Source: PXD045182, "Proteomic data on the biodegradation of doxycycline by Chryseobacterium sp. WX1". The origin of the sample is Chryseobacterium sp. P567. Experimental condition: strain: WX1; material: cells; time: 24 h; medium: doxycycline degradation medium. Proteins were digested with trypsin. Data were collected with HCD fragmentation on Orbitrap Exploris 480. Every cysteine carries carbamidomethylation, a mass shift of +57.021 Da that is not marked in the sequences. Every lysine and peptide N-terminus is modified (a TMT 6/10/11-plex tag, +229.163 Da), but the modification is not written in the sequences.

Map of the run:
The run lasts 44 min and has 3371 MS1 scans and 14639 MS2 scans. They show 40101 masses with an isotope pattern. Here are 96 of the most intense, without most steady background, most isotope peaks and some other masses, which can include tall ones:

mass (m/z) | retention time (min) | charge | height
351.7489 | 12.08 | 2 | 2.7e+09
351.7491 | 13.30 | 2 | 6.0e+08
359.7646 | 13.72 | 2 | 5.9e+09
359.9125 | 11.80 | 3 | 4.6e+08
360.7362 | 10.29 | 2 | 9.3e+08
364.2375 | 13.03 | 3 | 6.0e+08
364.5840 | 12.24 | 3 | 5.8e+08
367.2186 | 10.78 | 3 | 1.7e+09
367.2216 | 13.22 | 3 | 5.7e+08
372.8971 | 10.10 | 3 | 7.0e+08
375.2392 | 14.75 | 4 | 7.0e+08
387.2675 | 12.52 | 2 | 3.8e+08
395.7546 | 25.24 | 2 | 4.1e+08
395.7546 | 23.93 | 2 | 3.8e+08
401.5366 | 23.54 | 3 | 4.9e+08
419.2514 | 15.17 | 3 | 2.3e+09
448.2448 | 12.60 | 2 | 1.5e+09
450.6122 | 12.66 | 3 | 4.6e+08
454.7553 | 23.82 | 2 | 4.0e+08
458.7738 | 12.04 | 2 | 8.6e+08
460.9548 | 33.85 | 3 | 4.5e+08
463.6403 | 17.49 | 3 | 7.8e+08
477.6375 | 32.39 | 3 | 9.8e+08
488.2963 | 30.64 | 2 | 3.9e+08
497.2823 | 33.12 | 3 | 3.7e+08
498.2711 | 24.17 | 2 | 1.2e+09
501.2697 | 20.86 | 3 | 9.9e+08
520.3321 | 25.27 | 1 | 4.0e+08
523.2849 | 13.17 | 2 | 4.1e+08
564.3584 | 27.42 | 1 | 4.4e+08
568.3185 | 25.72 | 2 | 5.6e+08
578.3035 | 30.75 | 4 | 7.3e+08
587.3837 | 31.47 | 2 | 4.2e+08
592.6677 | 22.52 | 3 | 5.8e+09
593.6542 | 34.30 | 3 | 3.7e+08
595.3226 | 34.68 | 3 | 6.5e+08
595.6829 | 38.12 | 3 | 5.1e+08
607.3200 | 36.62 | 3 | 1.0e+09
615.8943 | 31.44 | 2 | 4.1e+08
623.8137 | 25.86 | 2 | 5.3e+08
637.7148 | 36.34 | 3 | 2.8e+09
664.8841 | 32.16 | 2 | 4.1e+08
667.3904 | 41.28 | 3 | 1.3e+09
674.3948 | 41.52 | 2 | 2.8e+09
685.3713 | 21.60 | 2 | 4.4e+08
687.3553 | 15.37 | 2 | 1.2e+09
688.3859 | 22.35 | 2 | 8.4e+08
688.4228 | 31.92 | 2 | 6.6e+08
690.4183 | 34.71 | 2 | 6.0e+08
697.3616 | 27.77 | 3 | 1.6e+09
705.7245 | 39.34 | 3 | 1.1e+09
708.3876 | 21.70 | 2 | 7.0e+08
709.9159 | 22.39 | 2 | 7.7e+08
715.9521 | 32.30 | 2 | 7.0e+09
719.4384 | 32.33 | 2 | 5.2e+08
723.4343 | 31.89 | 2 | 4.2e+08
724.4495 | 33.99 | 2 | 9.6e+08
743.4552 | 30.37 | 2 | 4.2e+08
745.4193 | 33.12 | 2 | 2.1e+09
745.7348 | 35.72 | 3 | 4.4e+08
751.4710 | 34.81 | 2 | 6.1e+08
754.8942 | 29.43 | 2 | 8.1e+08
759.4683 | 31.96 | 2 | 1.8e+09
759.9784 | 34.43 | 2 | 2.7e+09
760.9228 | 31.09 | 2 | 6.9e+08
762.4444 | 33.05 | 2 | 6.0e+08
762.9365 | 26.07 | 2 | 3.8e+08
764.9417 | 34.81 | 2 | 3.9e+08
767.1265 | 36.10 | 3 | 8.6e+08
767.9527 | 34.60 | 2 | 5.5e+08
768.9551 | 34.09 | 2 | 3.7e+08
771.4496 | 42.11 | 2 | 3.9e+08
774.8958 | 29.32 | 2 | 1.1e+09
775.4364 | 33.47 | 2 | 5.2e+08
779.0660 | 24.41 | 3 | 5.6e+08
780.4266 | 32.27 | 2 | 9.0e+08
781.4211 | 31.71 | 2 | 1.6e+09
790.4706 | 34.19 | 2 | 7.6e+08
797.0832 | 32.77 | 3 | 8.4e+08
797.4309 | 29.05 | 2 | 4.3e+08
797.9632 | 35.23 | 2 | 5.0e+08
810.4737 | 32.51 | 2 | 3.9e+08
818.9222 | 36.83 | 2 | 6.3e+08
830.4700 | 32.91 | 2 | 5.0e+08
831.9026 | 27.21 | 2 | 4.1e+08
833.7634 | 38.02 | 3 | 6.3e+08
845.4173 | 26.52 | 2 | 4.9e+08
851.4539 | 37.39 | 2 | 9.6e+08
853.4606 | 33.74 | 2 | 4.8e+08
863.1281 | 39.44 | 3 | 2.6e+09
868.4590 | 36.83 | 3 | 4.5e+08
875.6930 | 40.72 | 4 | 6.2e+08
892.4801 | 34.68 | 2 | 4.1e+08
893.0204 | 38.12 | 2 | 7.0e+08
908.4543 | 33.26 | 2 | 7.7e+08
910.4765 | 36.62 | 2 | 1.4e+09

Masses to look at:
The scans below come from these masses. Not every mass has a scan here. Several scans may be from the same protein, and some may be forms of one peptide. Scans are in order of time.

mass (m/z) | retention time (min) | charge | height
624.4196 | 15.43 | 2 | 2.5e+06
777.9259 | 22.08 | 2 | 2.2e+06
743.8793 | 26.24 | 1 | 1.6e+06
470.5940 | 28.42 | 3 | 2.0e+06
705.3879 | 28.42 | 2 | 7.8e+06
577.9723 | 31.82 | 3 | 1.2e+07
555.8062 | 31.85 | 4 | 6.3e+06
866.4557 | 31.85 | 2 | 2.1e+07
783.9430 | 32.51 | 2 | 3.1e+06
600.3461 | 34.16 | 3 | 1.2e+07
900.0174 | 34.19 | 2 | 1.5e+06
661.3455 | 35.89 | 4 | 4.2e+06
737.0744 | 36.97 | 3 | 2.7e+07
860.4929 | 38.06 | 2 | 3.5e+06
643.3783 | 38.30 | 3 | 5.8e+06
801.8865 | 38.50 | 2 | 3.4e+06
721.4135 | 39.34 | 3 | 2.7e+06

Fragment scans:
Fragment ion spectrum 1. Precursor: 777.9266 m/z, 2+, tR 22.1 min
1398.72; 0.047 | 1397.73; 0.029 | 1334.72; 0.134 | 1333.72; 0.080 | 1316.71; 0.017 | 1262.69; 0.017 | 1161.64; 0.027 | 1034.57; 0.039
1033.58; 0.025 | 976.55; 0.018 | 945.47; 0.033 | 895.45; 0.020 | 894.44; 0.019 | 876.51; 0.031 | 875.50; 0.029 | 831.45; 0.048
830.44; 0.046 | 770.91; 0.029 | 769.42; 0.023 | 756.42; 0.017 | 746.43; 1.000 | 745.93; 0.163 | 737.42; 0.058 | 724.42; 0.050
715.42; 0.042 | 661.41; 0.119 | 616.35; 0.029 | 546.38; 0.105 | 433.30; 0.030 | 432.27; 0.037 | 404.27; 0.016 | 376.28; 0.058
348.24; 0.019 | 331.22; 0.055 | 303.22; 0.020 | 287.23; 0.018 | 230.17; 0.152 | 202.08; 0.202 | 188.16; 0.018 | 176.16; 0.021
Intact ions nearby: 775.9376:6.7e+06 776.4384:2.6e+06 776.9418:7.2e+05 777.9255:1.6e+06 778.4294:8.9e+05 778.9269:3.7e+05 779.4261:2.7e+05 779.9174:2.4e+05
Annotated peaks: 230.17 (whole tag), 303.22 (a1), 331.22 (b1), 376.28 (y1), 404.27 (a2), 432.27 (b2), 433.30 (y2), 546.38 (y3), 616.35 (b4-CH4SO), 661.41 (y4), 715.42 (b5-CH4SO), 745.93 (parent-CH4SO^2), 769.42 (parent-NH3^2), 830.44 (b6-CH4SO), 831.45 (b6-CH4SO+i), 875.50 (y6), 876.51 (y6+i), 894.44 (b6), 895.45 (b6+i), 945.47 (b7-CH4SO), 976.55 (y7)
Possible identities:
* TTM(+15.99)TVN(+0.98)DLGK | 98%
Protein: DinB family protein (EU348_14585, A0A411DPV2, Chryseobacterium indologenes)

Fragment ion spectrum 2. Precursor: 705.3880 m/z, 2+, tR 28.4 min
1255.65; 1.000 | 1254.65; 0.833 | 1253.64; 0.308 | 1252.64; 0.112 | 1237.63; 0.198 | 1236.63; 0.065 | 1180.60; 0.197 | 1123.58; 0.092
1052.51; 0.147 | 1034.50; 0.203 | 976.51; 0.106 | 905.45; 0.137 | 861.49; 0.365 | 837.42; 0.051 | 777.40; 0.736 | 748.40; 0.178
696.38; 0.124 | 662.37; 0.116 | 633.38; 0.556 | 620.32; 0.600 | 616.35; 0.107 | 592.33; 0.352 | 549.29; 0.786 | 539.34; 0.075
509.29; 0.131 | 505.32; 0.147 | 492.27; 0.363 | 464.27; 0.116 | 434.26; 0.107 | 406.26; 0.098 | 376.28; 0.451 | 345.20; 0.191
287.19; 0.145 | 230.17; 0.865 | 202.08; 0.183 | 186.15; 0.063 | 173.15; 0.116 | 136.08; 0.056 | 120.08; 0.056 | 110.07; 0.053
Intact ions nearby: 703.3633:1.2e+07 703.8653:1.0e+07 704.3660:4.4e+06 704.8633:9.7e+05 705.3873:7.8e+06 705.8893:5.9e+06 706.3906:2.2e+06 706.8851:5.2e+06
Annotated peaks: 120.08 (imm. F), 230.17 (whole tag), 287.19 (b1), 376.28 (y1), 406.26 (a2), 434.26 (b2), 505.32 (y2), 549.29 (b3), 616.35 (y3-NH3), 633.38 (y3), 662.37 (b4), 696.38 (parent-H2O^2), 748.40 (y4), 777.40 (b5), 861.49 (y5), 905.45 (b6), 976.51 (y6), 1034.50 (b7), 1123.58 (y7)
Possible identities:
* GFDLDQEK | 99%
Protein: 6-phosphogluconate dehydrogenase, decarboxylating (gndA, A0A411DHH8, Chryseobacterium indologenes)

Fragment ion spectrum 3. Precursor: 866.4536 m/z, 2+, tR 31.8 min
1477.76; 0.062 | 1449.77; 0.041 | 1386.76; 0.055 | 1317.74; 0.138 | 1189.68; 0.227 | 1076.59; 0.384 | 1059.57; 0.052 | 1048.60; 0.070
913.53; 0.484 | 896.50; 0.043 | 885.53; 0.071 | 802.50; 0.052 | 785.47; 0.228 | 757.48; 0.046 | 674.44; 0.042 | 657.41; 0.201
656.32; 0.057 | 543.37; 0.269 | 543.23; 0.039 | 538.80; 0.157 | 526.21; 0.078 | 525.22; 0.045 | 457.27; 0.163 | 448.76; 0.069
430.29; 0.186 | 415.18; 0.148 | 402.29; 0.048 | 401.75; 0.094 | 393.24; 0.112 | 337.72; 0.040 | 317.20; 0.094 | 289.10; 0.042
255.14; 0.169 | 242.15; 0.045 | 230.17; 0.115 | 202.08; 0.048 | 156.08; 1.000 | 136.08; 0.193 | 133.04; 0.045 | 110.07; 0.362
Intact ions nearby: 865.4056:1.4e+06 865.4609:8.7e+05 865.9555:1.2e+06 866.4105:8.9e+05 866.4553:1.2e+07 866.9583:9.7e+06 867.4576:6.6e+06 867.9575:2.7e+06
Annotated peaks: 110.07 (imm. H), 133.04 (imm. C(cam)), 136.08 (imm. Y), 156.08 (y1), 230.17 (whole tag), 242.15 (int LQ), 255.14 (y2), 289.10 (int QC), 317.20 (b1), 402.29 (a2), 415.18 (y3), 430.29 (b2), 525.22 (y4-H2O), 526.21 (y4-NH3), 543.23 (y4), 543.37 (b3), 656.32 (y5), 657.41 (b4), 757.48 (a5), 785.47 (b5), 885.53 (a6), 896.50 (b6-NH3), 913.53 (b6), 1048.60 (a7), 1059.57 (b7-NH3), 1076.59 (b7), 1189.68 (b8), 1317.74 (b9), 1449.77 (a10), 1477.76 (b10)
Possible identities:
* SLINQQYLQCVH | 99%
Protein: DinB family protein (EU348_14585, A0A411DPV2, Chryseobacterium indologenes)

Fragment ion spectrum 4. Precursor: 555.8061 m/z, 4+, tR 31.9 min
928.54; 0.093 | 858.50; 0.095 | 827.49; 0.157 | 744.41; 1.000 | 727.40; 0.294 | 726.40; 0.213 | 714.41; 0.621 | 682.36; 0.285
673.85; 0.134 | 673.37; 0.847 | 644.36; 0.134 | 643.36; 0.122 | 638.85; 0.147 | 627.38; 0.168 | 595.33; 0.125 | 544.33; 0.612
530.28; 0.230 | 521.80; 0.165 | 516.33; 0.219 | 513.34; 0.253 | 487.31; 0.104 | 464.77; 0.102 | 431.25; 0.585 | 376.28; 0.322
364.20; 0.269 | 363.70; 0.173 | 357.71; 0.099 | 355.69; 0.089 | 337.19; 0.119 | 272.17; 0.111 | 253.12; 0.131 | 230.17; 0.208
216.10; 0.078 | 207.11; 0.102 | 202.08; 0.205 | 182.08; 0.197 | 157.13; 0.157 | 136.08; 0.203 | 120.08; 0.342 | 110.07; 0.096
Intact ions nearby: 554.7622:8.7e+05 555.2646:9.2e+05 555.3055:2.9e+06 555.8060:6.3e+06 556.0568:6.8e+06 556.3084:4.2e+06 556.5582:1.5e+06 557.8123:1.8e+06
Annotated peaks: 110.07 (imm. H), 120.08 (imm. F), 216.10 (int NT), 230.17 (whole tag), 357.71 (y4^2), 376.28 (y1), 431.25 (b2), 464.77 (y6^2), 513.34 (y2), 516.33 (a3), 521.80 (y7^2), 544.33 (b3), 595.33 (y8^2), 627.38 (y3), 638.85 (y9^2), 673.37 (b4), 673.85 (y10-NH3^2), 682.36 (y10^2), 714.41 (y4), 726.40 (b5-H2O), 744.41 (b5), 827.49 (y5), 928.54 (y6)
Possible identities:
* SNIEAISSFNTISNHK | 99%
Protein: NAD-dependent epimerase/dehydratase family protein (EU348_03700, A0A411DIW4, Chryseobacterium indologenes)

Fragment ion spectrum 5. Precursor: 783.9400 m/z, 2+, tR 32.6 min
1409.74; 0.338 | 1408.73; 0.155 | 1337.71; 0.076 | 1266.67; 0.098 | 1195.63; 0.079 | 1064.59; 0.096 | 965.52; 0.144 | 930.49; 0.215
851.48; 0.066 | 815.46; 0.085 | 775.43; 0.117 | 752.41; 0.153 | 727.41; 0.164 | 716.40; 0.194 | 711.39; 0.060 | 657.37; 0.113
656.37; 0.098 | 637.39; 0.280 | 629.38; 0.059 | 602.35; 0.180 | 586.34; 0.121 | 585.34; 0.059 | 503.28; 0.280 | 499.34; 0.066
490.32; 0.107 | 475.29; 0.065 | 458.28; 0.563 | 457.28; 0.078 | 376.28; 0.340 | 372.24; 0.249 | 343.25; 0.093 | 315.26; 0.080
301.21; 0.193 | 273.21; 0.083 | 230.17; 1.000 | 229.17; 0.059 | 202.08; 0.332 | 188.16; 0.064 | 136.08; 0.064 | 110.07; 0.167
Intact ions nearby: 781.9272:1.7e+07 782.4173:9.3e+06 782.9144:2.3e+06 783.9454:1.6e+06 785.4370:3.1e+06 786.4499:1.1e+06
Annotated peaks: 230.17 (whole tag), 273.21 (a1), 301.21 (b1), 372.24 (b2), 376.28 (y1), 475.29 (a3), 490.32 (y2), 503.28 (b3), 602.35 (b4), 637.39 (y3), 716.40 (b5), 752.41 (y4), 775.43 (parent-NH3^2), 815.46 (b6), 851.48 (y5), 930.49 (b7), 965.52 (y6), 1064.59 (y7), 1195.63 (y8), 1266.67 (y9)
Possible identities:
* AAMVNVDFNK | 99%
Protein: Circularly permuted type 2 ATP-grasp protein (EG352_04545, A0AAD1DTT4, Chryseobacterium indologenes)

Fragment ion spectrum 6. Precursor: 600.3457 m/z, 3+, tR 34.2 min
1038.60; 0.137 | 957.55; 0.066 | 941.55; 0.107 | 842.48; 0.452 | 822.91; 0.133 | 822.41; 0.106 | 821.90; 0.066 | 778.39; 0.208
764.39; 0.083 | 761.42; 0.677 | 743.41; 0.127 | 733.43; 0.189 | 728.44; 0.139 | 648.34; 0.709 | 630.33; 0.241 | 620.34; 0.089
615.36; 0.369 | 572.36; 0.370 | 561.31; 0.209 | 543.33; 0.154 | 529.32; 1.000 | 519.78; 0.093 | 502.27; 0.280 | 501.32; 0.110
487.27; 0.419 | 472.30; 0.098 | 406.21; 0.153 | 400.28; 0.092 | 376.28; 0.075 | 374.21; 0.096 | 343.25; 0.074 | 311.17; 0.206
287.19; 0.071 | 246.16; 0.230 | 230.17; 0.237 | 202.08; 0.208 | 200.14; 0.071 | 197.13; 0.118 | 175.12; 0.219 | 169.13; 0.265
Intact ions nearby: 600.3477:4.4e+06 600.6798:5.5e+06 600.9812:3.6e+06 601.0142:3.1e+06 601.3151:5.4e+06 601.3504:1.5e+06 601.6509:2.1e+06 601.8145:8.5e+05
Annotated peaks: 169.13 (int PV-CO), 175.12 (y1), 197.13 (int PV), 230.17 (whole tag), 311.17 (int PVN), 374.21 (y3), 502.27 (y4), 561.31 (b3), 615.36 (y5), 620.34 (a4), 630.33 (b4-H2O), 648.34 (b4), 728.44 (y6), 733.43 (a5), 743.41 (b5-H2O), 761.42 (b5), 842.48 (y7), 941.55 (y8), 957.55 (b7), 1038.60 (y9)
Possible identities:
* TTESLPVNLIQAQR | 99%
Protein: 6-phosphogluconate dehydrogenase, decarboxylating (gndA, A0A411DHH8, Chryseobacterium indologenes)

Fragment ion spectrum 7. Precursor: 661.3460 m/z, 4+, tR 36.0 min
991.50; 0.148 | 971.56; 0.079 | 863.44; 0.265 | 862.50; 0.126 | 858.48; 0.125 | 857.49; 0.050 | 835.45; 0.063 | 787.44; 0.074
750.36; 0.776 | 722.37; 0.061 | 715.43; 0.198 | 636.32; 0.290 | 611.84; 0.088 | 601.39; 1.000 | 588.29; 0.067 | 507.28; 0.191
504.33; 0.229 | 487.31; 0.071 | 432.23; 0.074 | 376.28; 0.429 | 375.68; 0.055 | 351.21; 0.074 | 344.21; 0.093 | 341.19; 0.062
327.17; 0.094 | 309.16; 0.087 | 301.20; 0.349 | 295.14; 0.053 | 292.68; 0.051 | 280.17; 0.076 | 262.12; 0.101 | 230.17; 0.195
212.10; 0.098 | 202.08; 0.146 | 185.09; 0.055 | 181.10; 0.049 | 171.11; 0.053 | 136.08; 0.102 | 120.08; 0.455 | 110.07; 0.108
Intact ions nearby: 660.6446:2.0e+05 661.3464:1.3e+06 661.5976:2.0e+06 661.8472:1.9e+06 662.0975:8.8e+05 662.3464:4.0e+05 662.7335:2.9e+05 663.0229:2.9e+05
Annotated peaks: 120.08 (imm. F), 136.08 (imm. Y), 212.10 (int NP), 230.17 (whole tag), 262.12 (int FN), 292.68 (y3-NH3^2), 301.20 (y3^2), 309.16 (int PTQ-H2O), 327.17 (int PTQ), 344.21 (b1), 376.28 (y1), 487.31 (y2-NH3), 504.33 (y2), 507.28 (b2), 601.39 (y3), 636.32 (b3), 715.43 (y4), 722.37 (a4), 750.36 (b4), 835.45 (a5), 862.50 (y5), 863.44 (b5), 991.50 (b6)
Possible identities:
* NYENLQTTFNPTQFNPQK | 99%
Protein: alpha-L-fucosidase (EU348_10020, A0A411DMA7, Chryseobacterium indologenes)

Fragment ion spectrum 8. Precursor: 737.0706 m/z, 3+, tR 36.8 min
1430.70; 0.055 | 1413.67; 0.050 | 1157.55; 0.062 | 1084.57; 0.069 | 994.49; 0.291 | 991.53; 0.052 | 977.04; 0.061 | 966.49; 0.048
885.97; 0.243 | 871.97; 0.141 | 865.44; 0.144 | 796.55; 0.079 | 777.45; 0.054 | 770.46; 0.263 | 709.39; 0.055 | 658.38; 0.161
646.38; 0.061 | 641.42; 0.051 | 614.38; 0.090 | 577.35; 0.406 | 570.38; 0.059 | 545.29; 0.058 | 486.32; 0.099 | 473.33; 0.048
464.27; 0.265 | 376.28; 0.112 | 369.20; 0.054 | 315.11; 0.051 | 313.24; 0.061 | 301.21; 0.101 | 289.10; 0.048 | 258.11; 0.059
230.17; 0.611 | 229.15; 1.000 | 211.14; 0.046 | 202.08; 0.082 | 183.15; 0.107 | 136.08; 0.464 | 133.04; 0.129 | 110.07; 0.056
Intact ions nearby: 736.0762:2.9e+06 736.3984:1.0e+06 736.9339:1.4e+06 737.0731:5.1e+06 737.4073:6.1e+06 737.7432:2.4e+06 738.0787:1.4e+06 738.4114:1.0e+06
Annotated peaks: 133.04 (imm. C(cam)), 136.08 (imm. Y), 211.14 (y2-H2O), 229.15 (y2), 230.17 (whole tag), 258.11 (int QE), 289.10 (int CQ), 301.21 (b1), 464.27 (b2), 486.32 (int QK), 577.35 (b3), 614.38 (int QQK), 777.45 (int YQQK), 796.55 (y5), 865.44 (b5), 885.97 (b10^2), 966.49 (a6), 994.49 (b6), 1157.55 (b7), 1413.67 (b9)
Possible identities:
* AYICQEYQQKPLPL | 99%
Protein: Lysophospholipid acyltransferase family protein (EU348_03975, A0A411DJ29, Chryseobacterium indologenes)

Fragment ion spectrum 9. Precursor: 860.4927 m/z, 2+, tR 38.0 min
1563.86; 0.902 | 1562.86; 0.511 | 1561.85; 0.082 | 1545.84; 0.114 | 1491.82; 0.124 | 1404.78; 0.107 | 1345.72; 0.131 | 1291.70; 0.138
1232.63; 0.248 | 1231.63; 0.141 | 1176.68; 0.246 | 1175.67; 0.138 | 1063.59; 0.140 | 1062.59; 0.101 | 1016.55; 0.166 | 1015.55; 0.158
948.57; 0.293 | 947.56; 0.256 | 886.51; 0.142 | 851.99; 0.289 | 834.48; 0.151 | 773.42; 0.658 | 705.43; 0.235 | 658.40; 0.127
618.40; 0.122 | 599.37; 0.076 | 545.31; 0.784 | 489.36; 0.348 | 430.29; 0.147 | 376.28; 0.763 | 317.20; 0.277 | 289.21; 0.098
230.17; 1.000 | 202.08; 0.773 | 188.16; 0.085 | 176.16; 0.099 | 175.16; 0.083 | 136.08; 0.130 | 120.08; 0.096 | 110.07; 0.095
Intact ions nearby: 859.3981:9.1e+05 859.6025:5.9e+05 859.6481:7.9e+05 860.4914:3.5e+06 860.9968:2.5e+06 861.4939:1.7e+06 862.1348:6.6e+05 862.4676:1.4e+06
Annotated peaks: 230.17 (whole tag), 289.21 (a1), 317.20 (b1), 376.28 (y1), 430.29 (b2), 489.36 (y2), 545.31 (b3), 618.40 (y3), 658.40 (b4), 705.43 (y4), 773.42 (b5), 834.48 (y5), 851.99 (parent-NH3^2), 886.51 (b6), 947.56 (y6), 948.57 (y6+i), 1015.55 (b7), 1016.55 (b7+i), 1062.59 (y7), 1175.67 (y8), 1231.63 (b9)
Possible identities:
* SLDLDLESEIK | 99%
Protein: DinB family protein (EU348_14585, A0A411DPV2, Chryseobacterium indologenes)

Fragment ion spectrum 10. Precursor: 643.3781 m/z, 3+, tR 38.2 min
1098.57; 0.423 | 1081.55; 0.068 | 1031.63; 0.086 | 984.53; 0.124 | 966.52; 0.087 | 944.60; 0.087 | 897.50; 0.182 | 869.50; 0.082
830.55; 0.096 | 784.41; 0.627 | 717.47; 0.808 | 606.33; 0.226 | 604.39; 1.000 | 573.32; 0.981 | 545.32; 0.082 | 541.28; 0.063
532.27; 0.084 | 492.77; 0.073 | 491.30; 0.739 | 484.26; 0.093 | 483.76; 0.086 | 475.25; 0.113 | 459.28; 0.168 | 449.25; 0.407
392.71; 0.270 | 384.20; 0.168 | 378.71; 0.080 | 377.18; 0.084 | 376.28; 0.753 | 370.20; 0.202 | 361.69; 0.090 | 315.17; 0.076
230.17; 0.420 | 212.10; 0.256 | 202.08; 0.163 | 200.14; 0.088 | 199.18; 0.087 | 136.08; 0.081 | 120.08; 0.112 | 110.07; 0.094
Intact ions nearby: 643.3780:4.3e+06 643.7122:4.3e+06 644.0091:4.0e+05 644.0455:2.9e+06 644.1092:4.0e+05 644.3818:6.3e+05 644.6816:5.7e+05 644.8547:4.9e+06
Annotated peaks: 212.10 (int NP), 230.17 (whole tag), 315.17 (int NLS), 376.28 (y1), 459.28 (b2), 491.30 (y2), 545.32 (a3), 573.32 (b3), 604.39 (y3), 717.47 (y4), 784.41 (b5), 830.55 (y5), 869.50 (a6), 897.50 (b6), 944.60 (y6), 966.52 (b7-H2O), 984.53 (b7), 1031.63 (y7), 1081.55 (b8-NH3), 1098.57 (b8)
Possible identities:
* TQNPNLSNILLDK | 99%
Protein: 6-phosphogluconate dehydrogenase, decarboxylating (gndA, A0A411DHH8, Chryseobacterium indologenes)

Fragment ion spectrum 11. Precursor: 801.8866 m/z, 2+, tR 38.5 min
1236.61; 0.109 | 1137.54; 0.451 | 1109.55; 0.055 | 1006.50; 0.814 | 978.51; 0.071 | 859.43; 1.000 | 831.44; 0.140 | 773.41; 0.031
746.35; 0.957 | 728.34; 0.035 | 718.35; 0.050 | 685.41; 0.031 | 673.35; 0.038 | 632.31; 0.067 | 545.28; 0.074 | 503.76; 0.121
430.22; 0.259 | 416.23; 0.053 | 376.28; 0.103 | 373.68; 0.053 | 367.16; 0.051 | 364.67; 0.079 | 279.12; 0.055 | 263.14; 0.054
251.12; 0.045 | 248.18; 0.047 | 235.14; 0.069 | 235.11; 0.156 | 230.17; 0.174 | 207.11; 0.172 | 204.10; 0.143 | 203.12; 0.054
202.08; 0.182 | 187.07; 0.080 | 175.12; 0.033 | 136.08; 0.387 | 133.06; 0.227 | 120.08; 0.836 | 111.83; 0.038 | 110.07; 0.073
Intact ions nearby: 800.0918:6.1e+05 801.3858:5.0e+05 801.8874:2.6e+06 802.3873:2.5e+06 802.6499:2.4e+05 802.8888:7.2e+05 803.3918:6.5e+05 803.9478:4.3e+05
Annotated peaks: 120.08 (imm. F), 133.06 (y1), 136.08 (imm. Y), 187.07 (y2-NH3), 204.10 (y2), 207.11 (int YA-CO), 230.17 (whole tag), 235.11 (int YA), 235.14 (int VY-CO), 251.12 (int FM-CO), 263.14 (int VY), 279.12 (int FM), 367.16 (y3), 545.28 (b3), 632.31 (b4), 718.35 (a5), 728.34 (b5-H2O), 746.35 (b5), 831.44 (a6), 859.43 (b6), 978.51 (a7), 1006.50 (b7), 1109.55 (a8), 1137.54 (b8), 1236.61 (b9)
Possible identities:
* GEESNIFMVYAN | 99%
Protein: Type IX secretion system membrane protein PorP/SprF (EU348_14020, A0A411DPK8, Chryseobacterium indologenes)

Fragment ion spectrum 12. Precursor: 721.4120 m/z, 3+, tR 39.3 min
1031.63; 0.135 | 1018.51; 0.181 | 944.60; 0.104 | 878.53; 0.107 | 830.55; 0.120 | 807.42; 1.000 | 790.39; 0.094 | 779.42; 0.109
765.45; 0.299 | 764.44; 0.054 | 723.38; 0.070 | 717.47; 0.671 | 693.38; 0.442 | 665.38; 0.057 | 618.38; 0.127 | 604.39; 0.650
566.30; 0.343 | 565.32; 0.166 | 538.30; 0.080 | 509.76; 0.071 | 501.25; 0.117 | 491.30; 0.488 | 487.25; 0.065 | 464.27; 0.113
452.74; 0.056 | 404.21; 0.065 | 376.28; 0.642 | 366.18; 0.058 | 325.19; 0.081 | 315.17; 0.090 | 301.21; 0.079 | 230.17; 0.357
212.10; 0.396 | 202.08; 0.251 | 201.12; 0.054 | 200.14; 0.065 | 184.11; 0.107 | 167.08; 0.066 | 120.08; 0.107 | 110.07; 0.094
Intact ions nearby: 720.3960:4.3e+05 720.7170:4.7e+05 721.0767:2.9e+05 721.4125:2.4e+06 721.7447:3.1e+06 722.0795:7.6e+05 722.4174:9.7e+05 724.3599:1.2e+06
Against scan 10, this peptide measures about 234.10 Da heavier. Shared peaks include that scan's y1, y2, y3, y4, y5, y6 and y7. Shifted by that mass: scan 10's b2 to 693.38 (b4 here), b3 to 807.42 (b5 here), b5 to 1018.51 (b7 here).
Annotated peaks: 184.11 (int NP-CO), 201.12 (int LS), 212.10 (int NP), 230.17 (whole tag), 301.21 (b1), 315.17 (int NLS), 325.19 (int PNL), 376.28 (y1), 464.27 (b2), 491.30 (y2), 565.32 (b3), 604.39 (y3), 665.38 (a4), 693.38 (b4), 717.47 (y4), 779.42 (a5), 790.39 (b5-NH3), 807.42 (b5), 830.55 (y5), 944.60 (y6), 1018.51 (b7), 1031.63 (y7)
Possible identities:
* AYTQNPNLSNILLDK | 99%
Protein: 6-phosphogluconate dehydrogenase, decarboxylating (gndA, A0A411DHH8, Chryseobacterium indologenes)

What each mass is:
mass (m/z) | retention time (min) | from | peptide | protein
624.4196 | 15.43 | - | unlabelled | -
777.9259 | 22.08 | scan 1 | TTM(+15.99)TVN(+0.98)DLGK | DinB family protein (A0A411DPV2)
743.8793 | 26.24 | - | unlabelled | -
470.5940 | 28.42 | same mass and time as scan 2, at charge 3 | GFDLDQEK | gndA
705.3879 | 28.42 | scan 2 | GFDLDQEK | gndA
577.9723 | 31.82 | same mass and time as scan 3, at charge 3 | SLINQQYLQCVH | DinB family protein (A0A411DPV2)
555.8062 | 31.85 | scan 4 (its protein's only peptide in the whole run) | SNIEAISSFNTISNHK | NAD-dependent epimerase/dehydratase family protein (A0A411DIW4) (rests on one peptide)
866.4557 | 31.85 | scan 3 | SLINQQYLQCVH | DinB family protein (A0A411DPV2)
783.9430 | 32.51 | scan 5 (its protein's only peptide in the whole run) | AAMVNVDFNK | Circularly permuted type 2 ATP-grasp protein (A0AAD1DTT4) (rests on one peptide)
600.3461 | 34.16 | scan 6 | TTESLPVNLIQAQR | gndA
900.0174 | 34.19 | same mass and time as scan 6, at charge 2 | TTESLPVNLIQAQR | gndA
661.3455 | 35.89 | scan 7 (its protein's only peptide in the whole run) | NYENLQTTFNPTQFNPQK | alpha-L-fucosidase (A0A411DMA7) (rests on one peptide)
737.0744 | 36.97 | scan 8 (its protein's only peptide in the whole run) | AYICQEYQQKPLPL | Lysophospholipid acyltransferase family protein (A0A411DJ29) (rests on one peptide)
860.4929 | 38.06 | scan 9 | SLDLDLESEIK | DinB family protein (A0A411DPV2)
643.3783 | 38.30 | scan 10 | TQNPNLSNILLDK | gndA
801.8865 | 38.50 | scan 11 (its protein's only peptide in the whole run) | GEESNIFMVYAN | Type IX secretion system membrane protein PorP/SprF (A0A411DPK8) (rests on one peptide)
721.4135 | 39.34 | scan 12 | AYTQNPNLSNILLDK | gndA

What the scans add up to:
- Scans 1, 3 and 9: 3 peptides of DinB family protein (EU348_14585, A0A411DPV2, Chryseobacterium indologenes). These scans cover residues 72-82, 121-132 and 147-156 of its 187 residues.
- Scans 2, 6, 10 and 12: 4 peptides of 6-phosphogluconate dehydrogenase, decarboxylating (gndA, A0A411DHH8, Chryseobacterium indologenes). These scans cover residues 31-38, 378-392 and 433-446 of its 472 residues.